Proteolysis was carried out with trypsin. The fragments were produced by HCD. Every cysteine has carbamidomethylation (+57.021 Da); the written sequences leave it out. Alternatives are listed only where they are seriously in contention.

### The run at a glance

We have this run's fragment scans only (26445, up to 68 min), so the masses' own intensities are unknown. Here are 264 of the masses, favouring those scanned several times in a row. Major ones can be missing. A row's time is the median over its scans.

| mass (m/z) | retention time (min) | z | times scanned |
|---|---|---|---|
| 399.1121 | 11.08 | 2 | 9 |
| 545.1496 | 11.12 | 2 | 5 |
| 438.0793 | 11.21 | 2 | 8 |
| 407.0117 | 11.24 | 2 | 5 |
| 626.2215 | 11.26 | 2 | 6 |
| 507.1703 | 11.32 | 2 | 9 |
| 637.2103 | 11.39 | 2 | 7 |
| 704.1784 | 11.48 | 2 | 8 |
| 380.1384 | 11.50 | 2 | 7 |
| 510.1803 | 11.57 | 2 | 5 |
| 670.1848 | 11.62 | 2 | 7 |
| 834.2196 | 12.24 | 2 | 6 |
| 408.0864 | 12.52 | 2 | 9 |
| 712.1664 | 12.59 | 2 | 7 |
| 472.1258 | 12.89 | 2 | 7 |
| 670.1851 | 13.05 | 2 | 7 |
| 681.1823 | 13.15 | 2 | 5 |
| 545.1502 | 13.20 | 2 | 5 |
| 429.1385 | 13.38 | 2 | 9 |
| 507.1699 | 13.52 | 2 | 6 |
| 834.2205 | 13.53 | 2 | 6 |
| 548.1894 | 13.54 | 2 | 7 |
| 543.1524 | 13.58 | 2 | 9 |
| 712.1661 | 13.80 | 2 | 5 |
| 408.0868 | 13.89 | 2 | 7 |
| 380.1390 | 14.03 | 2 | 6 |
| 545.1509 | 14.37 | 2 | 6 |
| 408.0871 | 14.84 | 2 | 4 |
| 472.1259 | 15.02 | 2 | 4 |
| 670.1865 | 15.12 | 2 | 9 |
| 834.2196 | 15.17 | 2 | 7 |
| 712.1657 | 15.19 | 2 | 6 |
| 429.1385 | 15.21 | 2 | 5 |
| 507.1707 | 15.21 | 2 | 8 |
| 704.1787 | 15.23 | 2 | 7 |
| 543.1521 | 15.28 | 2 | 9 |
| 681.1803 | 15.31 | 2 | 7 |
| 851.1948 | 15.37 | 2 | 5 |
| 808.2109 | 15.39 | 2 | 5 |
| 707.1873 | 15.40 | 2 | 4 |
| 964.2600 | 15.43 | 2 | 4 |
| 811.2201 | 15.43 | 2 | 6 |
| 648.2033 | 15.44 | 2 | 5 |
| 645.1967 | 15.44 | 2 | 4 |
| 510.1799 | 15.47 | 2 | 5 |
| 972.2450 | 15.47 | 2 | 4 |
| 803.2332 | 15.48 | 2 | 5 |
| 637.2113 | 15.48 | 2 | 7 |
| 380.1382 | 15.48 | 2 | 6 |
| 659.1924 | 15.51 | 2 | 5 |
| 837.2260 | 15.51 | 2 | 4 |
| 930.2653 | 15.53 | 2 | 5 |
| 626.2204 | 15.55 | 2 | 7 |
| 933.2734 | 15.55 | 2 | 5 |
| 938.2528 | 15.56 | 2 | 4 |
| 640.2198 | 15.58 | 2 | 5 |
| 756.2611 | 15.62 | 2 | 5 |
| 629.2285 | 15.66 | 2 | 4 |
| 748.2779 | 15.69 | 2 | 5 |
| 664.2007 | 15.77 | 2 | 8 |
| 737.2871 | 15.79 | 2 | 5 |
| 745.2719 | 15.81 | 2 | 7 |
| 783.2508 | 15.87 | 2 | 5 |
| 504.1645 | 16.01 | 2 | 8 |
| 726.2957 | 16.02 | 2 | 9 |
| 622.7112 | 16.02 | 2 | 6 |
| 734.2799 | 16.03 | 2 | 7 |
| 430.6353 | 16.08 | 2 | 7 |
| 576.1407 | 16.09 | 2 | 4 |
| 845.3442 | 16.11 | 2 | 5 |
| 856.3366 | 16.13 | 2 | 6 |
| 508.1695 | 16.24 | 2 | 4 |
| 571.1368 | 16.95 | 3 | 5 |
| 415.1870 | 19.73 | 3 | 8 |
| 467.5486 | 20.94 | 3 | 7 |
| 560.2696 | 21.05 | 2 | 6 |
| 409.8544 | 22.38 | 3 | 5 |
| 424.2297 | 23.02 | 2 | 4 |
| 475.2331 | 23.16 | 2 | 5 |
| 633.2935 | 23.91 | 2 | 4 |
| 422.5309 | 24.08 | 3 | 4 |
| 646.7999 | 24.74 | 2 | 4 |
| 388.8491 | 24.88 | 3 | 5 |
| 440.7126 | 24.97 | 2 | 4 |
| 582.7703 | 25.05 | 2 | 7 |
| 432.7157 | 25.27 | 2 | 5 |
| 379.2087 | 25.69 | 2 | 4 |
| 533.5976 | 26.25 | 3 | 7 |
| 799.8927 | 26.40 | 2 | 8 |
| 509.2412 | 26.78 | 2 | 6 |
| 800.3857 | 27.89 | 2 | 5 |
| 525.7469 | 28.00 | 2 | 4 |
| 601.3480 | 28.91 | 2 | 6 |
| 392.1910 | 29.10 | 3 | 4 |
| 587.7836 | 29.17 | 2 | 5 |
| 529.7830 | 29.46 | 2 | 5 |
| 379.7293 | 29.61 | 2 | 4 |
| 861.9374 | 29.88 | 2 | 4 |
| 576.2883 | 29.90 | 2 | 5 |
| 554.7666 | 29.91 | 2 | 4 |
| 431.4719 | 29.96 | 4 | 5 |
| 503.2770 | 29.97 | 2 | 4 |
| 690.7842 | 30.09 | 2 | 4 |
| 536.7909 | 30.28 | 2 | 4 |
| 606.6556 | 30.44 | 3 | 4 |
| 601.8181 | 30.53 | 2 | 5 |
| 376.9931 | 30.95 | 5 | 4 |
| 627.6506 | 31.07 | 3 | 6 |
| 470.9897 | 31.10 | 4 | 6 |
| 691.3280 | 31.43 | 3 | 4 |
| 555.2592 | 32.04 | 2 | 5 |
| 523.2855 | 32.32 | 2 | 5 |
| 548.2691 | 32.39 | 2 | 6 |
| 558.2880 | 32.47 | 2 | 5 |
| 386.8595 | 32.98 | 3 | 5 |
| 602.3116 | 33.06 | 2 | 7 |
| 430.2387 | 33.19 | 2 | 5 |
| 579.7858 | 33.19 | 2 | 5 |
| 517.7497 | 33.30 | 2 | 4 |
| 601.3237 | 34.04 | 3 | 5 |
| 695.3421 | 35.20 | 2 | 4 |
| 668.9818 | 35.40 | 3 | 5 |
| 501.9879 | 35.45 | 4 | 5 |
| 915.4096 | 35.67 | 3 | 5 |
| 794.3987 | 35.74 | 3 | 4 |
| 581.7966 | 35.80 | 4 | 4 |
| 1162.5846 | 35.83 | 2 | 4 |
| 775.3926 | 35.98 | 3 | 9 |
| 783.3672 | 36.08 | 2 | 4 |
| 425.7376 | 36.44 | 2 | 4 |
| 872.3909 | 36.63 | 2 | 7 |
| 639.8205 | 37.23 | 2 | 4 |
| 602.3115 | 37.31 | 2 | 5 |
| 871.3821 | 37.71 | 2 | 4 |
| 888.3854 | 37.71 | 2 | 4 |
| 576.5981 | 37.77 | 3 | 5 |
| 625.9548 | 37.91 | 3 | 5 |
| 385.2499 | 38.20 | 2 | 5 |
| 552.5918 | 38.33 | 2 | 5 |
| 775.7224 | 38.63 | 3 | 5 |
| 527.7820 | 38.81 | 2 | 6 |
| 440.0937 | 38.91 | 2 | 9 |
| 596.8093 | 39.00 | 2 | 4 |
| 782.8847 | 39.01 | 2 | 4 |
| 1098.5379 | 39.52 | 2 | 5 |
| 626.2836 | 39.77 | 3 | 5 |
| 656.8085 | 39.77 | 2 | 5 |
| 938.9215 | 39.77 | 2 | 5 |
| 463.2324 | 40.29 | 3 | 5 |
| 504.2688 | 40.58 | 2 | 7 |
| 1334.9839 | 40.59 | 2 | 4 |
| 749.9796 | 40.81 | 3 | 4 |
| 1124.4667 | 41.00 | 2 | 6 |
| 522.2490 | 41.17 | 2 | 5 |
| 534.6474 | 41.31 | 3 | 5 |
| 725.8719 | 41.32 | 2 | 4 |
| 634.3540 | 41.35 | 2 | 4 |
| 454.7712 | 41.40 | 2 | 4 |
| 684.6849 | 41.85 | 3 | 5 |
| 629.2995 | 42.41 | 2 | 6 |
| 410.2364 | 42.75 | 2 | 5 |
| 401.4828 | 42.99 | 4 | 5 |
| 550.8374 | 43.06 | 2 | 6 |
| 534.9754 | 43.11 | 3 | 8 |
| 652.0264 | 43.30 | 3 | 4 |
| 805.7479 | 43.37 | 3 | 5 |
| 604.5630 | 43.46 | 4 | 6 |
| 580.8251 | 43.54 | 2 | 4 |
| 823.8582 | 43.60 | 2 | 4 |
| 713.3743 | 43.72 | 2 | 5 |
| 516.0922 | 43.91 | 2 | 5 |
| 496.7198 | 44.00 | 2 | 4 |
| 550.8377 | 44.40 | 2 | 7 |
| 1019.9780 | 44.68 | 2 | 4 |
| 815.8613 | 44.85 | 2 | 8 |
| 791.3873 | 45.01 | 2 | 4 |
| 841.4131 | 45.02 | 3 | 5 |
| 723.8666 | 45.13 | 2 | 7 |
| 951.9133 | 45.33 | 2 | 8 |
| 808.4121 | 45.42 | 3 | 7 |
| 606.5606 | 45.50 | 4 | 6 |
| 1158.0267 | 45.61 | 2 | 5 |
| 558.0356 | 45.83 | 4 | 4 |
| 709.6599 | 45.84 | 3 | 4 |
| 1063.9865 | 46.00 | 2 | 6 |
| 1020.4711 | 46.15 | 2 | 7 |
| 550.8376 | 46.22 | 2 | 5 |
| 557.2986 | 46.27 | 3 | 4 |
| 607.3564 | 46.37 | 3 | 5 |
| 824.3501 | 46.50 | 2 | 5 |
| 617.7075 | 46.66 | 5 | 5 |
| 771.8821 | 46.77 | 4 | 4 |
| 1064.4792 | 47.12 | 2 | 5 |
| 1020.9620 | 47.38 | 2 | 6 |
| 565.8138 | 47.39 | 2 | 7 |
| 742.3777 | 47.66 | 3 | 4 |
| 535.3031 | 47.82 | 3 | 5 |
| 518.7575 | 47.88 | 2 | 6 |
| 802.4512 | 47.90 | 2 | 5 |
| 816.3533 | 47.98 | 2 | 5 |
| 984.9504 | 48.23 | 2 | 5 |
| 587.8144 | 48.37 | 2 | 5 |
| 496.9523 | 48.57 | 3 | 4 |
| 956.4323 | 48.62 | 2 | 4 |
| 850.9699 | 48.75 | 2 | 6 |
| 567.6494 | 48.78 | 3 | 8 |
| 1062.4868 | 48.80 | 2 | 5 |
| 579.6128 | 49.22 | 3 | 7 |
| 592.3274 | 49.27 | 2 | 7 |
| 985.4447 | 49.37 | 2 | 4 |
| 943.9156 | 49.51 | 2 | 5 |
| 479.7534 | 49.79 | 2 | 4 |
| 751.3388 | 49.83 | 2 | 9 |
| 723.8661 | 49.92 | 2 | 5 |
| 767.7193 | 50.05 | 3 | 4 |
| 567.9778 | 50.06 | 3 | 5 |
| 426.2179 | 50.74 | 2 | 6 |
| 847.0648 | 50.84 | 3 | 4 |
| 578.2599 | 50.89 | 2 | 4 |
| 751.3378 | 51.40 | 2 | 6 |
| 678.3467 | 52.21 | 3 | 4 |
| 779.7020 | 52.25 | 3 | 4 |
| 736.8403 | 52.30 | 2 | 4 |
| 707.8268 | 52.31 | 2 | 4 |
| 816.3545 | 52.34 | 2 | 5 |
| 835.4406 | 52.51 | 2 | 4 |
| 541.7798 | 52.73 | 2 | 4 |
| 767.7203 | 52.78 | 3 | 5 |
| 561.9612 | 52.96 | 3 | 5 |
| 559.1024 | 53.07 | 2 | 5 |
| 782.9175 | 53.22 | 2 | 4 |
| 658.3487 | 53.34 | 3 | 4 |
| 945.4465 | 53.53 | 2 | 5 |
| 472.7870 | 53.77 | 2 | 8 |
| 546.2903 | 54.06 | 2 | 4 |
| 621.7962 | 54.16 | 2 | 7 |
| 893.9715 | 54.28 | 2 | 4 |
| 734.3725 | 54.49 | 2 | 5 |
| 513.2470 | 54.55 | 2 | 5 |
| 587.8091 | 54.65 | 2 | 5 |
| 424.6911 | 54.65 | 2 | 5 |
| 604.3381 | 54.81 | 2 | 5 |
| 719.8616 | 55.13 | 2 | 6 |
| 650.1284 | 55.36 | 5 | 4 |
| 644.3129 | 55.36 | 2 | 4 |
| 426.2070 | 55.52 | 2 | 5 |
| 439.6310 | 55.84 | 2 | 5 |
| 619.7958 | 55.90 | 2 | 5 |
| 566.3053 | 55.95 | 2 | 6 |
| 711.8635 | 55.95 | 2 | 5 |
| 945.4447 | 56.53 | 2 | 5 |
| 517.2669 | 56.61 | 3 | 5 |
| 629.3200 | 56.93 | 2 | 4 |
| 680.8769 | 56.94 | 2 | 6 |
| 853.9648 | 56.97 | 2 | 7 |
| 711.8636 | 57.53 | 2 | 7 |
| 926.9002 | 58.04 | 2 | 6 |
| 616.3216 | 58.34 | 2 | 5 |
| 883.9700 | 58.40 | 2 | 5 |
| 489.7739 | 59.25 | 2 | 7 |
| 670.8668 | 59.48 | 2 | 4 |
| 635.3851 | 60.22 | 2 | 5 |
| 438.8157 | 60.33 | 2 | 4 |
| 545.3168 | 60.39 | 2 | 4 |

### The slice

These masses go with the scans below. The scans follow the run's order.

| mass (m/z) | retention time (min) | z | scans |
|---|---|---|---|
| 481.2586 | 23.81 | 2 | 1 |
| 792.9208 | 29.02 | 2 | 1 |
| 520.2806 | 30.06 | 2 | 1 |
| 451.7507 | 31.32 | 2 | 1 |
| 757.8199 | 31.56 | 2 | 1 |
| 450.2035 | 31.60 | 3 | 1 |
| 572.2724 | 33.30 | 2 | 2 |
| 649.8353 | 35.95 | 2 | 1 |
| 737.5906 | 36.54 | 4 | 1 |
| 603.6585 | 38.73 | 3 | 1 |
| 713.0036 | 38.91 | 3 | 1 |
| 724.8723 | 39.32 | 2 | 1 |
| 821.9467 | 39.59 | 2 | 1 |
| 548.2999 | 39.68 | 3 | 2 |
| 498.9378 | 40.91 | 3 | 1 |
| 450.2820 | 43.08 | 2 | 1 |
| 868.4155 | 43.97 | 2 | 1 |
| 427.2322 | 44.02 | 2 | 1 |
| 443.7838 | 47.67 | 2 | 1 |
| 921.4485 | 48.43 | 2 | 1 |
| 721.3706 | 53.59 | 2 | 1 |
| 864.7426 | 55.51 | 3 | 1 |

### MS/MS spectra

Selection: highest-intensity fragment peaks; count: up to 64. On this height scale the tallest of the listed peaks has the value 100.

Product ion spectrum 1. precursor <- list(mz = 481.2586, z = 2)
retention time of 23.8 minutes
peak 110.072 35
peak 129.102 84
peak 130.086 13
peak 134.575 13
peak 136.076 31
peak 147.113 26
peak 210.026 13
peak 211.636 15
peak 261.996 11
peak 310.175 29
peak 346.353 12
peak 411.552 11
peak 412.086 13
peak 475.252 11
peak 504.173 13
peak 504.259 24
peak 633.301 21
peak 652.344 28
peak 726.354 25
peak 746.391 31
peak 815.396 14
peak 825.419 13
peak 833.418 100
Peaks accounted for:
833.418 → y7
129.102 → y1-H2O
110.072 → immonium H
746.391 → y6
136.076 → immonium Y
310.175 → y2
652.344 → b6
147.113 → y1
504.259 → y4
633.301 → y5
815.396 → b7
130.086 → y1-NH3
Interpretation: KSIEGHYK - 99%

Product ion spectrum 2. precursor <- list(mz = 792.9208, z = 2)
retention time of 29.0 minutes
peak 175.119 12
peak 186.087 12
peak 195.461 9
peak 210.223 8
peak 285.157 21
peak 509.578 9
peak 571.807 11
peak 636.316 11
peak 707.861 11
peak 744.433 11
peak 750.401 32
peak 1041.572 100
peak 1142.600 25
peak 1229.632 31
Peaks accounted for:
1041.572 → y9
1229.632 → y11
1142.600 → y10
285.157 → b3
186.087 → internal-AN
175.119 → y1
744.433 → y6
571.807 → y10++
707.861 → y13++
Interpretation: VANASTPAEQAELKR - 99%

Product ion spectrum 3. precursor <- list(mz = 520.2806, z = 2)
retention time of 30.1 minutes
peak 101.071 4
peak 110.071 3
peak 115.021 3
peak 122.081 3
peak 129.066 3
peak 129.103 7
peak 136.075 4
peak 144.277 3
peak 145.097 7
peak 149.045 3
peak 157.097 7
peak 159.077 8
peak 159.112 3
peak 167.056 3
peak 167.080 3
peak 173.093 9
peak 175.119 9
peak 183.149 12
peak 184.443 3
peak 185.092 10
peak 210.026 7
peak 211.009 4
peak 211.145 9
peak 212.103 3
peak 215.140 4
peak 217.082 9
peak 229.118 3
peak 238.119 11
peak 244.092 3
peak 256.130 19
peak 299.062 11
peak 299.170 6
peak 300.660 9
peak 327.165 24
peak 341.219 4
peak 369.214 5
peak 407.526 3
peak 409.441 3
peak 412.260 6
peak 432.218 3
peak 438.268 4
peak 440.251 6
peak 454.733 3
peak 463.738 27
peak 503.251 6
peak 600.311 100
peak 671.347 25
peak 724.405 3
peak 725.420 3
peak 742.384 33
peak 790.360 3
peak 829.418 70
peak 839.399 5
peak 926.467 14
Peaks accounted for:
600.311 → y6
829.418 → y9
742.384 → y8
463.738 → y10++
671.347 → y7
327.165 → internal-PSAA
256.130 → internal-PSA
926.467 → y10
183.149 → a2
238.119 → internal-PSA-H2O
185.092 → internal-PS
211.145 → b2
175.119 → y1
300.660 → y6++
159.077 → internal-SA
157.097 → internal-PS-CO
440.251 → b5
369.214 → b4
101.071 → internal-AG-CO
341.219 → a4
454.733 → y10-H2O++
129.066 → internal-AG
432.218 → y4
167.080 → internal-PS-H2O
Interpretation: LPSAAPAGAER - 99%

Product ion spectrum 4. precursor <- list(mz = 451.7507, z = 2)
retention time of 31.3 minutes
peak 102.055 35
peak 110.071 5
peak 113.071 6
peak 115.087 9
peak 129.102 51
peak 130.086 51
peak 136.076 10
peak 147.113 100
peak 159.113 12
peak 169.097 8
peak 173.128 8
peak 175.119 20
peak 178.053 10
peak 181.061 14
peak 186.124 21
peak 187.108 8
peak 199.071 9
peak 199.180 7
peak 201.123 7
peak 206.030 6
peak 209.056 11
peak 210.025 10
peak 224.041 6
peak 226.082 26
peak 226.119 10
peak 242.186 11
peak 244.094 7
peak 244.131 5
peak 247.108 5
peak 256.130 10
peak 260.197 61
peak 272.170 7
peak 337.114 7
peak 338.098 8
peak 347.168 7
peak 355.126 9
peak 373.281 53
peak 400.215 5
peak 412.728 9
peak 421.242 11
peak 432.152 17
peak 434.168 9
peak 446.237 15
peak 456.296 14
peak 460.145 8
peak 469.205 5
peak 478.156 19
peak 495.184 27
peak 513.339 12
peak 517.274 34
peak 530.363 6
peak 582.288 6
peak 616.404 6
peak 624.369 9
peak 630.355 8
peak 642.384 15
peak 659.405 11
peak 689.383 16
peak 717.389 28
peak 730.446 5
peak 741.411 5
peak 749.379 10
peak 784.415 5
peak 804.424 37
Peaks accounted for:
147.113 → y1
260.197 → y2
373.281 → y3
130.086 → y1-NH3
129.102 → y1-H2O
102.055 → a1
226.082 → b2-H2O
642.384 → y5-NH3
513.339 → y4-NH3
242.186 → y2-H2O
659.405 → y5
355.126 → b3-H2O
244.094 → b2
530.363 → y4
Interpretation: ENER(+0.98)LLK - 90%

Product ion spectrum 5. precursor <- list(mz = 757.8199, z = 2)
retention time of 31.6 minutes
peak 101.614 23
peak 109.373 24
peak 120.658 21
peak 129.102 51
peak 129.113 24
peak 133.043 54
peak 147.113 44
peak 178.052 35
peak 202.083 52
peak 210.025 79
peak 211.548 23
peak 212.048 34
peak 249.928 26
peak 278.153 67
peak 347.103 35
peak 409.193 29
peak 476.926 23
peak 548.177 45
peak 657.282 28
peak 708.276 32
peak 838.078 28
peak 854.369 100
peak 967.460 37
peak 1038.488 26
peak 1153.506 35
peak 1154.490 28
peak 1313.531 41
Peaks accounted for:
854.369 → y7
278.153 → y2
133.043 → immonium C(cam)
202.083 → b2
129.102 → y1-H2O
548.177 → b5
147.113 → y1
967.460 → y8
347.103 → internal-CDA
409.193 → y3
657.282 → y11++
1038.488 → y9
Interpretation: SNCDAIDKSDMMK - 99%

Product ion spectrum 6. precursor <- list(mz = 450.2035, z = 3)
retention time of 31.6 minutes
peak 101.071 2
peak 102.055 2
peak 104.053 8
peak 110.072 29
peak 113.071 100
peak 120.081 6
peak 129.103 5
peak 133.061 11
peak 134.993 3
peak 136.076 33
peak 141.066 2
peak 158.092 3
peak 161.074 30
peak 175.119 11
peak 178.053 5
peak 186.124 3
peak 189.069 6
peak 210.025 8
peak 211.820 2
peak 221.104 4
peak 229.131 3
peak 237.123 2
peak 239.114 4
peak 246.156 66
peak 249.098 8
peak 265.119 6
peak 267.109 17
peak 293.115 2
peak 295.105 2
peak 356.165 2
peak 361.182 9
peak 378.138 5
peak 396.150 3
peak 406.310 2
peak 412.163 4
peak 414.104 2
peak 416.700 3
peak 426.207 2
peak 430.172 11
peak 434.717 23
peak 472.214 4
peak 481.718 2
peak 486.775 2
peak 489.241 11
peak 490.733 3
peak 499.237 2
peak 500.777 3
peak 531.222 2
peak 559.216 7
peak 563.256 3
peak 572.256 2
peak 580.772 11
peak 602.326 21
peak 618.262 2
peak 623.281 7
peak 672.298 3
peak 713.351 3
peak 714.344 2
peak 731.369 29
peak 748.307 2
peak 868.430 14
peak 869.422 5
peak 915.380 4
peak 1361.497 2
Peaks accounted for:
246.156 → y2
136.076 → immonium Y
161.074 → a2
731.369 → y6
110.072 → immonium H
434.717 → y7++
602.326 → y5
267.109 → internal-EH
868.430 → y7
489.241 → y4
430.172 → internal-YEH
175.119 → y1
580.772 → y9++
361.182 → y3
104.053 → immonium M
249.098 → internal-EH-H2O
559.216 → internal-YEHE
265.119 → internal-YE-CO
189.069 → b2
378.138 → internal-EHE-H2O
239.114 → internal-EH-CO
412.163 → internal-YEH-H2O
472.214 → y4-NH3
158.092 → y1-NH3
229.131 → y2-NH3
396.150 → internal-EHE
713.351 → y6-H2O
714.344 → y6-NH3
293.115 → internal-YE
101.071 → immonium Q
499.237 → y8++
102.055 → immonium E
426.207 → y7-NH3++
572.256 → y9-NH3++
Interpretation: GMYEHELQDAR - 99%

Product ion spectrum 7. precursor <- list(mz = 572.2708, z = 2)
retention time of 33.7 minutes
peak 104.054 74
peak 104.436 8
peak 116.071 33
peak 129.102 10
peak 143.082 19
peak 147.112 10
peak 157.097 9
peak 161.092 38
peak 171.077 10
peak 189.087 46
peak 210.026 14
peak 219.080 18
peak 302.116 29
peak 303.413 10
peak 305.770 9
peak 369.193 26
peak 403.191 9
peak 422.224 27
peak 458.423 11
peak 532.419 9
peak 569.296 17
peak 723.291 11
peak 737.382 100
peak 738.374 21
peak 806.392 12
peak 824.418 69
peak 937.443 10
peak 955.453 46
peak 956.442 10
Peaks accounted for:
737.382 → y7
104.054 → immonium M
824.418 → y8
189.087 → b2
955.453 → y9
161.092 → a2
302.116 → b3-H2O
422.224 → y4
369.193 → y7++
219.080 → internal-MS
569.296 → y5
806.392 → y8-H2O
937.443 → y9-H2O
147.112 → y1
129.102 → y1-H2O
171.077 → b2-H2O
Interpretation: STMSPAFTSSK - 99%

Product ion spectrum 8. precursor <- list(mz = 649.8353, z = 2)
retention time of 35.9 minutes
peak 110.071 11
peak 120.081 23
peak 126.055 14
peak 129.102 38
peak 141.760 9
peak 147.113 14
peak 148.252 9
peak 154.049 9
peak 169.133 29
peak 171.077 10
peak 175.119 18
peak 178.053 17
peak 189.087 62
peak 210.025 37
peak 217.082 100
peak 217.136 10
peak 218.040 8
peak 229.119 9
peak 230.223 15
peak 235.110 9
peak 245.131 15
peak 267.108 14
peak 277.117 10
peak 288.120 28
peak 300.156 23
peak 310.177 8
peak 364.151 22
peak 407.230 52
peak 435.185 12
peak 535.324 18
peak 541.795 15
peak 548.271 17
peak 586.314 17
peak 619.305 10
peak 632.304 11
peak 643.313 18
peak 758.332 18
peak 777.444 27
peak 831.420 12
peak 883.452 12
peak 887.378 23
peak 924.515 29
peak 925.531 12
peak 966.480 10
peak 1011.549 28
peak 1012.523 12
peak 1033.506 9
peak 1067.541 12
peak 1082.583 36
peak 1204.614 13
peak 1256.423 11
Peaks accounted for:
217.082 → b2
189.087 → a2
407.230 → y3
129.102 → y1-H2O
1082.583 → y9
924.515 → y7
288.120 → b3
1011.549 → y8
777.444 → y6
120.081 → immonium F
364.151 → internal-SFE
535.324 → y4
541.795 → y9++
147.113 → y1
435.185 → internal-EASF
277.117 → internal-FE
310.177 → y2
Interpretation: SEASFEIKPYK - 99%

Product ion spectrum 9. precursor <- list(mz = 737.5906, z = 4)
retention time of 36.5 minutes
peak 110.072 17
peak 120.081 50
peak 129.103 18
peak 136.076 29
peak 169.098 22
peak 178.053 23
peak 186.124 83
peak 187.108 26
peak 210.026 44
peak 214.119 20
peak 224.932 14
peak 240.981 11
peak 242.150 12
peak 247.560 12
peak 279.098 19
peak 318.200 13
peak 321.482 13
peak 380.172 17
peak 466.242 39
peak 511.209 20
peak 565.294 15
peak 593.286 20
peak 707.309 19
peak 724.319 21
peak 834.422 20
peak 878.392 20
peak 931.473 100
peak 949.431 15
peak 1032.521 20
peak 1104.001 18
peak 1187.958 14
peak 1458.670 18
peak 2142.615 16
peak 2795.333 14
Peaks accounted for:
931.473 → y8
186.124 → a2
120.081 → immonium F
466.242 → y8++
136.076 → immonium Y
724.319 → b6
878.392 → b8
511.209 → internal-NQHM
1032.521 → y9
214.119 → b2
834.422 → y7
593.286 → b5
279.098 → internal-YD
129.103 → y1-H2O
110.072 → immonium H
949.431 → y16-NH3++
Interpretation: NVNQHMPGPGGN(+0.98)ERYDFTPTEAEKEK via the M+1 peak - 60% or NVNQHMPGPGGNERYDFTPTEAEKEK via the M+2 peak - 30%
The 1 Da shift has two readings: isotope or deamidation.

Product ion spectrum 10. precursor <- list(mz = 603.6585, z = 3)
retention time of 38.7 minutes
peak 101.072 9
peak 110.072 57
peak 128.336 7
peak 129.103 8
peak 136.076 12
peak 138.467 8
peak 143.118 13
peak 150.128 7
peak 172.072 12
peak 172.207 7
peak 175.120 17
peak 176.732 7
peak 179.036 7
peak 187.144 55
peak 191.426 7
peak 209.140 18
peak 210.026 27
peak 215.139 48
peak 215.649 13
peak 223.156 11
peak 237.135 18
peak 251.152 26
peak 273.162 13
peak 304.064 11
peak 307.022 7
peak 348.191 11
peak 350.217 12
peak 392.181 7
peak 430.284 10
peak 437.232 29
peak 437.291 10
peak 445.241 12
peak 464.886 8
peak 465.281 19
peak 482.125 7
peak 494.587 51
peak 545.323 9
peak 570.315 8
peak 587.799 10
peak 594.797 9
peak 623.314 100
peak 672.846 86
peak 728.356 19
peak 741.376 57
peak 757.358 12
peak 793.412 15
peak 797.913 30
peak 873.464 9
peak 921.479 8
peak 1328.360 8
Peaks accounted for:
623.314 → y11++
672.846 → y12++
741.376 → y13++
110.072 → immonium H
187.144 → a2
494.587 → y13+++
215.139 → b2
797.913 → y14++
437.232 → y7++
251.152 → internal-LH
465.281 → b4
209.140 → internal-HV-CO
237.135 → internal-HV
175.120 → y1
273.162 → y4++
215.649 → y3++
350.217 → internal-LHV
757.358 → y6-NH3
223.156 → internal-LH-CO
587.799 → y10++
430.284 → y3
873.464 → y7
545.323 → y4
Interpretation: TLLHVAVSDVNDDVRR - 99%

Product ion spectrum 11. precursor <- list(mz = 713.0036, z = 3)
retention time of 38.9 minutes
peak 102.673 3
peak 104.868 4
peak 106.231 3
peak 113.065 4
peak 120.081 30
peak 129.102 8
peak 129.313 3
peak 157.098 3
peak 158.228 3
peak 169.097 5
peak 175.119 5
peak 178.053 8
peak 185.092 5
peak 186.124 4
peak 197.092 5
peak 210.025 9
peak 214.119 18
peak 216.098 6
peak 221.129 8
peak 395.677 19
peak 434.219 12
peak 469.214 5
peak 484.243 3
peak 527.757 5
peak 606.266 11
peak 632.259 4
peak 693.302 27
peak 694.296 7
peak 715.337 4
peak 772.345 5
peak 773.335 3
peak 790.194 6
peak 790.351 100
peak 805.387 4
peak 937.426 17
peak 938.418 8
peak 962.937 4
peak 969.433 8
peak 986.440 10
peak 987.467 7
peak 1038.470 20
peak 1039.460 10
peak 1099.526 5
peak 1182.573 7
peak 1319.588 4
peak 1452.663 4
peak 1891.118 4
Peaks accounted for:
790.351 → y7
120.081 → immonium F
693.302 → y6
1038.470 → y9
395.677 → y7++
214.119 → b2
937.426 → y8
434.219 → y3
606.266 → y5
986.440 → b10
969.433 → b10-NH3
1182.573 → b12-H2O
216.098 → internal-NT
175.119 → y1
772.345 → y7-H2O
185.092 → internal-PS
1099.526 → b11
469.214 → y8++
197.092 → b2-NH3
1319.588 → y12-NH3
186.124 → a2
773.335 → y7-NH3
157.098 → internal-PS-CO
Interpretation: VNTDGAKDQGITFPSGDMQR - 90%

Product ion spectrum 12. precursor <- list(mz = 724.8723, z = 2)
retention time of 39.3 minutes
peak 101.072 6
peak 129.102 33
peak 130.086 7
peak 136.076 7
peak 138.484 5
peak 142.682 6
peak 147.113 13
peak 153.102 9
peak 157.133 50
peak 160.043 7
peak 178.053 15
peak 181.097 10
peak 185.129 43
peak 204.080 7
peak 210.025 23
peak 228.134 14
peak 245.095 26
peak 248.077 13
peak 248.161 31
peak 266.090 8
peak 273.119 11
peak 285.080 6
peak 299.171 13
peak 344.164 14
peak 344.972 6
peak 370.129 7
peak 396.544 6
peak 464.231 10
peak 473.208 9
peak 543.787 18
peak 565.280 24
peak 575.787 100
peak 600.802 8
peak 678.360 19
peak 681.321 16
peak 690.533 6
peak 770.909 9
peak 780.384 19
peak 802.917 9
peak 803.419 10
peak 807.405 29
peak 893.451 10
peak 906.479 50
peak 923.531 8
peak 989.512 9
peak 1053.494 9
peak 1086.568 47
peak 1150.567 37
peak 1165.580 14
Peaks accounted for:
575.787 → y10++
906.479 → y8
157.133 → a2
1086.568 → y10-CH4SO
185.129 → b2
1150.567 → y10
129.102 → y1-H2O
248.161 → y2
807.405 → y7
245.095 → internal-PM(+15.99)
565.280 → y5
678.360 → y6
543.787 → y10-CH4SO++
228.134 → internal-LN
344.164 → internal-PM(+15.99)V
147.113 → y1
299.171 → b3
464.231 → y4
473.208 → internal-PM(+15.99)VE
1053.494 → y9
989.512 → y9-CH4SO
130.086 → y1-NH3
Interpretation: ALNPM(+15.99)VEITSETK - 99%

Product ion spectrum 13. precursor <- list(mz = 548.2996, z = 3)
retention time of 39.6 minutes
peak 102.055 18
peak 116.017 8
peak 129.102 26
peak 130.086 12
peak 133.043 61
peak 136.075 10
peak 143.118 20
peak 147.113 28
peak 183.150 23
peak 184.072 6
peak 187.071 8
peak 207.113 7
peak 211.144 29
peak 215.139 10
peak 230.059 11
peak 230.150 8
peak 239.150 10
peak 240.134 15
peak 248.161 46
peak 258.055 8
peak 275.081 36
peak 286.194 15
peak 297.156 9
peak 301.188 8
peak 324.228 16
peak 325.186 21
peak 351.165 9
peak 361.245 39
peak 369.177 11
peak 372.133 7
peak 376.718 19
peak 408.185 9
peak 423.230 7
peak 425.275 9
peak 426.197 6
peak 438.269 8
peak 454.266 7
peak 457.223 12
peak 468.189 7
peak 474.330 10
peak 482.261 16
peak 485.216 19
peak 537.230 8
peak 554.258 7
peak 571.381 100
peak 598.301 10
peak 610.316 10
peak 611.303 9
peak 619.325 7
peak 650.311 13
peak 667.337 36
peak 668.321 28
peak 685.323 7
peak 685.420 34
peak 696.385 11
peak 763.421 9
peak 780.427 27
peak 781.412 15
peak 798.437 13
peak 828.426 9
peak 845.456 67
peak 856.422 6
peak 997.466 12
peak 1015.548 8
Peaks accounted for:
571.381 → y5
845.456 → y7
133.043 → immonium C(cam)
248.161 → y2
361.245 → y3
275.081 → internal-CN
667.337 → b6-H2O
685.420 → y6
211.144 → internal-PI
668.321 → b6-NH3
147.113 → y1
780.427 → b7-H2O
129.102 → y1-H2O
183.150 → internal-PI-CO
325.186 → internal-NPI
485.216 → internal-ICNP
102.055 → immonium E
324.228 → internal-PII
482.261 → b4-NH3
240.134 → b2-NH3
286.194 → y5++
781.412 → b7-NH3
798.437 → b7
130.086 → y1-NH3
369.177 → b3-NH3
474.330 → y4
610.316 → b5-H2O
239.150 → b2-H2O
215.139 → internal-IT
828.426 → y7-NH3
425.275 → internal-PIIT
611.303 → b5-NH3
438.269 → internal-NPII
187.071 → internal-EG
1015.548 → y9
230.150 → y2-H2O
423.230 → y7++
372.133 → internal-CNP
Interpretation: QKELEGICNPIITK - 99%

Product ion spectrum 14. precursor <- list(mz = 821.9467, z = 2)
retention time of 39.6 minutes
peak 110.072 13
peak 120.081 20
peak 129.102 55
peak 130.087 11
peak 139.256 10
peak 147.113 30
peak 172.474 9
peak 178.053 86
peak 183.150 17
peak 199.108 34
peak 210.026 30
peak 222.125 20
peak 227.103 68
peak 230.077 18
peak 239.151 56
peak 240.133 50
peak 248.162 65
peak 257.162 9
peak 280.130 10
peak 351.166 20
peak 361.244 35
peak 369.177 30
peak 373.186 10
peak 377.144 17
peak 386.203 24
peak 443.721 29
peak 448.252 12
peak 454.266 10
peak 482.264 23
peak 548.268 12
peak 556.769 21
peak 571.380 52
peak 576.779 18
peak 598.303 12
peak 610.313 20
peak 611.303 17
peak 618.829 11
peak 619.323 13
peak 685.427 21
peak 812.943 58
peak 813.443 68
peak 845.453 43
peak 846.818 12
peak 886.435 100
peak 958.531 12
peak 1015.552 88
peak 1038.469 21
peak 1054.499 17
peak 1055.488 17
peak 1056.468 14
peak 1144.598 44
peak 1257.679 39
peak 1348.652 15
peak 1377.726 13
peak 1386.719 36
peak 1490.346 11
The same neutral mass as scan 13, at another charge and at about the same time. Shared peaks include that scan's y1, y2, y3, y5, y6, y7 and y9.
Peaks accounted for:
1015.552 → y9
813.443 → precursor-NH3++
248.162 → y2
812.943 → precursor-H2O++
239.151 → b2-H2O
129.102 → y1-H2O
571.380 → y5
240.133 → b2-NH3
1144.598 → y10
845.453 → y7
1257.679 → y11
1386.719 → y12
361.244 → y3
147.113 → y1
369.177 → b3-NH3
386.203 → b3
482.264 → b4-NH3
685.427 → y6
610.313 → b5-H2O
576.779 → b10-NH3++
611.303 → b5-NH3
1054.499 → b9-H2O
1055.488 → b9-NH3
1377.726 → b12-H2O
958.531 → y8
130.087 → y1-NH3
257.162 → b2
Interpretation: QKELEGICNPIITK - 99%

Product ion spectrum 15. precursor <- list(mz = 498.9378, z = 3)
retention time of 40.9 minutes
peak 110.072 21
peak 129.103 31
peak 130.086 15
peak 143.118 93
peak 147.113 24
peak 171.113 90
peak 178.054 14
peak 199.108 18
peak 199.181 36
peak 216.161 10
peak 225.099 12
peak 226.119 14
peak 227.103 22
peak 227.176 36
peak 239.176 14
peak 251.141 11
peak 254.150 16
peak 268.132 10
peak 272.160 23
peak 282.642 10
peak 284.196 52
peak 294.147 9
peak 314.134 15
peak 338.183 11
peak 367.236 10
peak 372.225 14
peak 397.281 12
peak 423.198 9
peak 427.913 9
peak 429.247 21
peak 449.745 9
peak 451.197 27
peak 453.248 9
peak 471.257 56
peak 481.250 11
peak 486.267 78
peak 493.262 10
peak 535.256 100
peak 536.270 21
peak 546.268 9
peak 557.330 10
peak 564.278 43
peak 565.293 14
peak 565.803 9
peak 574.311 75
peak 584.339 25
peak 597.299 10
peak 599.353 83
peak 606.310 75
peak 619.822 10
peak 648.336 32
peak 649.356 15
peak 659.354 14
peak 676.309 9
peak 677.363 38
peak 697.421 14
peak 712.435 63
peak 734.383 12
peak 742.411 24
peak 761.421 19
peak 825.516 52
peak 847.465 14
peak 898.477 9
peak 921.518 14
Peaks accounted for:
535.256 → y5
143.118 → a2
171.113 → b2
574.311 → y11-CH4SO++
606.310 → y11++
471.257 → y5-CH4SO
284.196 → b3
564.278 → internal-PESHI
677.363 → internal-PESHIL
648.336 → y6
129.103 → y1-H2O
451.197 → internal-PESH
584.339 → y6-CH4SO
147.113 → y1
110.072 → immonium H
761.421 → y7
314.134 → internal-PES
130.086 → y1-NH3
697.421 → y7-CH4SO
847.465 → b8
921.518 → y9-CH4SO
734.383 → b7
338.183 → internal-SHI
597.299 → y11-H2O++
493.262 → y9++
268.132 → y5++
449.745 → y8++
294.147 → y2
898.477 → y8
Interpretation: LGLPESHILPGSM(+15.99)K - 99%

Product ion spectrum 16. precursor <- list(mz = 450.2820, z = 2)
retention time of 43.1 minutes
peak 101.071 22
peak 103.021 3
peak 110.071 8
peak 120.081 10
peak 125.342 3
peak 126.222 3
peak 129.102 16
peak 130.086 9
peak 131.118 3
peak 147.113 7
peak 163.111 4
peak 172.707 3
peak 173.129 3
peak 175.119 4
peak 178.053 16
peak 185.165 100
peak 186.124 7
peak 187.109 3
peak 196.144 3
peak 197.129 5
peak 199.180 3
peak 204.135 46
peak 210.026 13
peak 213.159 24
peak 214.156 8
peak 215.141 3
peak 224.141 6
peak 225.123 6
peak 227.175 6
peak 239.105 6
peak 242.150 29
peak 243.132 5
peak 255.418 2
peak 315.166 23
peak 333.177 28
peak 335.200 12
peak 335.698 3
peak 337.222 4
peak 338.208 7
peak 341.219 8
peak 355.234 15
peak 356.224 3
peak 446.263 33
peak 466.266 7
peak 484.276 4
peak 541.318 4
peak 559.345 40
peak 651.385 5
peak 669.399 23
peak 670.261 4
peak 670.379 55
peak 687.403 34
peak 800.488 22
Peaks accounted for:
185.165 → a2
670.379 → y6-NH3
204.135 → y2
559.345 → y5
687.403 → y6
446.263 → y4
242.150 → internal-LQ
333.177 → y3
213.159 → b2
315.166 → y3-H2O
669.399 → y6-H2O
800.488 → y7
101.071 → immonium Q
129.102 → y1-H2O
355.234 → internal-LQL
335.200 → y6-H2O++
130.086 → y1-NH3
341.219 → b3
214.156 → internal-LQ-CO
147.113 → y1
186.124 → y2-H2O
225.123 → internal-LE-H2O
227.175 → internal-LL
243.132 → internal-LE
484.276 → internal-QLLE
199.180 → internal-LL-CO
187.109 → y2-NH3
215.141 → internal-LE-CO
Interpretation: VLQLLEGK - 99%

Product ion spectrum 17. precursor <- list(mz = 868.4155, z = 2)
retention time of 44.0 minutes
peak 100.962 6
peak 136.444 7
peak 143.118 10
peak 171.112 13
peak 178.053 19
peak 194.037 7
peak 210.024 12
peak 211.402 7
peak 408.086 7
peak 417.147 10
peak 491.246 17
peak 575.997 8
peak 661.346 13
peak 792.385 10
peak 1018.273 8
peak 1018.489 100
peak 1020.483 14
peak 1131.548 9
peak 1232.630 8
Peaks accounted for:
1018.489 → y9
491.246 → y4
661.346 → y6
171.112 → b2
792.385 → y7
143.118 → a2
1232.630 → y11
Interpretation: VAEGM(+15.99)TLPEMGLTQDK - 90%

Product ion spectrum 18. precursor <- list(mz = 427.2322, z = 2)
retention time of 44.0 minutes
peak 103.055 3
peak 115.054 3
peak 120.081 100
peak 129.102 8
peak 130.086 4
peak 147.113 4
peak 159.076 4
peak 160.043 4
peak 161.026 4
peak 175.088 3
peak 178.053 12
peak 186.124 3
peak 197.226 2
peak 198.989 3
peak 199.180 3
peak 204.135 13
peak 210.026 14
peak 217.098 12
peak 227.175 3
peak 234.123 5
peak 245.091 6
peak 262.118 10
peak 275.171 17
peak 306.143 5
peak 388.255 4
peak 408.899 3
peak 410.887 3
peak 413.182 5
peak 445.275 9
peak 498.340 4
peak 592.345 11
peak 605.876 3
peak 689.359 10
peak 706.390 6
Peaks accounted for:
120.081 → immonium F
275.171 → y3
204.135 → y2
592.345 → y6
262.118 → b2
689.359 → y7-NH3
445.275 → y5
129.102 → y1-H2O
245.091 → b2-NH3
706.390 → y7
234.123 → a2
388.255 → y4
147.113 → y1
130.086 → y1-NH3
186.124 → y2-H2O
Interpretation: FNFGIAGK - 99%

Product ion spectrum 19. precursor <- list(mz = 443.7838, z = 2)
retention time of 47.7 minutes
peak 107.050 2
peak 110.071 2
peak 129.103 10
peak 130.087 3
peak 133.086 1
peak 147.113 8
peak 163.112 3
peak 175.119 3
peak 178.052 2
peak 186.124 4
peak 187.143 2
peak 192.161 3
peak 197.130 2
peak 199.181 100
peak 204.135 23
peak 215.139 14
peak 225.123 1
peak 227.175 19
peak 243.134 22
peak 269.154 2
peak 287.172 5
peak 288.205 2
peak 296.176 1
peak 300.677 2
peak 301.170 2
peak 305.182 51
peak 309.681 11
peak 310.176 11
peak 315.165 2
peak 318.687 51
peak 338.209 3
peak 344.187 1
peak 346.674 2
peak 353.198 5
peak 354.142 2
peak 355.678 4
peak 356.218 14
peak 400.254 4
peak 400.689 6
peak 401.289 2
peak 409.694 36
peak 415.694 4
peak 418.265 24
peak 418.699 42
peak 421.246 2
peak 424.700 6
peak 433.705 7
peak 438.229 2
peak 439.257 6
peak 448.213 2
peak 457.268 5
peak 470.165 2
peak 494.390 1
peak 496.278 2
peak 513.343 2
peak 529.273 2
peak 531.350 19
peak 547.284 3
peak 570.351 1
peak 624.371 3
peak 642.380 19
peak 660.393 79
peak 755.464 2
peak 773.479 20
Peaks accounted for:
199.181 → a2
660.393 → y6
305.182 → y3
418.265 → y4
204.135 → y2
243.134 → internal-IE
773.479 → y7
531.350 → y5
642.380 → y6-H2O
227.175 → b2
356.218 → b3
215.139 → internal-LT
129.103 → y1-H2O
147.113 → y1
287.172 → y3-H2O
457.268 → internal-ELLT
400.254 → y4-H2O
186.124 → y2-H2O
130.087 → y1-NH3
338.209 → b3-H2O
197.130 → internal-LT-H2O
755.464 → y7-H2O
513.343 → y5-H2O
187.143 → internal-LT-CO
225.123 → internal-IE-H2O
Interpretation: LIELLTGK - 99%

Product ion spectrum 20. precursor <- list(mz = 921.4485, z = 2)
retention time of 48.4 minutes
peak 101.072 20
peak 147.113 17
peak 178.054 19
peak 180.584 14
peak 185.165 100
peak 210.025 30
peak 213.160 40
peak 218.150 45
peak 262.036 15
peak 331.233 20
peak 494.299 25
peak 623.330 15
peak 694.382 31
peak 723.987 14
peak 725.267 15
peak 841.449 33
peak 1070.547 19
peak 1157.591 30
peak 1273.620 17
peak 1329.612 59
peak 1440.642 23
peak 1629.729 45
Peaks accounted for:
185.165 → a2
1329.612 → y12
1629.729 → y15
218.150 → y2
213.160 → b2
841.449 → y7
694.382 → y6
1157.591 → y10
494.299 → y4
1440.642 → y13-NH3
331.233 → y3
101.072 → immonium Q
1070.547 → y9
147.113 → y1
623.330 → y5
Interpretation: VIGDQGDSTQFAEYIAK - 99%

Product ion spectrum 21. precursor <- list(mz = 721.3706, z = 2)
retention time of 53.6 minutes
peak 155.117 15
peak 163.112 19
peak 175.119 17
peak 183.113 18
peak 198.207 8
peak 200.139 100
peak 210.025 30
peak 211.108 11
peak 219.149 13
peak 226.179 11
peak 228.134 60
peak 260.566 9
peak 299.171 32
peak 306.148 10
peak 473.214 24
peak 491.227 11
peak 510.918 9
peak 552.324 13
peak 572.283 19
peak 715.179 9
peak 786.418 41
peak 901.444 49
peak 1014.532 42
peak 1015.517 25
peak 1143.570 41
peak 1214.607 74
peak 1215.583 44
Peaks accounted for:
200.139 → a2
1214.607 → y10
228.134 → b2
901.444 → y7
1014.532 → y8
1143.570 → y9
786.418 → y6
299.171 → b3
572.283 → y9++
175.119 → y1
211.108 → b2-NH3
Interpretation: NLAEIDSFYTIR - 99%

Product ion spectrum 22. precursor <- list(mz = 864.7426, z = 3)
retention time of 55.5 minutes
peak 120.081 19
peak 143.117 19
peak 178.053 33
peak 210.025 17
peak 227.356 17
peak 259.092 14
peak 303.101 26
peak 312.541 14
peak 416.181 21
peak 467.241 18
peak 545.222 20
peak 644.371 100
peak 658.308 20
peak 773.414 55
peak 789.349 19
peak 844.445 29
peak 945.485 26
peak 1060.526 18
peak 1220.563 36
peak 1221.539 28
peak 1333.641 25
Peaks accounted for:
644.371 → y6
773.414 → y7
1220.563 → y11
844.445 → y8
1333.641 → y12
143.117 → a2
120.081 → immonium F
1060.526 → y10
259.092 → internal-EE
Interpretation: GIEEEDVSPGFVLCDTAEPITTGR - 90%

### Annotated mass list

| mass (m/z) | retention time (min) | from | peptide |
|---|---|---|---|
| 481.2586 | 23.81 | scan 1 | KSIEGHYK |
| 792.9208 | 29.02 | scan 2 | VANASTPAEQAELKR |
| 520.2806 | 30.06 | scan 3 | LPSAAPAGAER |
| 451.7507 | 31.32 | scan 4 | ENER(+0.98)LLK |
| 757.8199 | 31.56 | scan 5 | SNCDAIDKSDMMK |
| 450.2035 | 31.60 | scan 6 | GMYEHELQDAR |
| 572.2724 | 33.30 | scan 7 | STMSPAFTSSK |
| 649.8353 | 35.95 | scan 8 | SEASFEIKPYK |
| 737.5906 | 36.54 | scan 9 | NVNQHMPGPGGN(+0.98)ERYDFTPTEAEKEK via the M+1 peak (uncertain) |
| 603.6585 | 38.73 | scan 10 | TLLHVAVSDVNDDVRR |
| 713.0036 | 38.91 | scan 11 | VNTDGAKDQGITFPSGDMQR |
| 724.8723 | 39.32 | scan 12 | ALNPM(+15.99)VEITSETK |
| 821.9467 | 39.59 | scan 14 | QKELEGICNPIITK |
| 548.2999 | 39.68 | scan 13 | QKELEGICNPIITK |
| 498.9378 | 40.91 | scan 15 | LGLPESHILPGSM(+15.99)K |
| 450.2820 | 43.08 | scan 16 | VLQLLEGK |
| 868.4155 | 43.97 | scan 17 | VAEGM(+15.99)TLPEMGLTQDK |
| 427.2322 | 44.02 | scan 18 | FNFGIAGK |
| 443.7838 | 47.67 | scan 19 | LIELLTGK |
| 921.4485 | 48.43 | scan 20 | VIGDQGDSTQFAEYIAK |
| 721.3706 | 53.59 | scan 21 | NLAEIDSFYTIR |
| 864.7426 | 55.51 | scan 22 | GIEEEDVSPGFVLCDTAEPITTGR |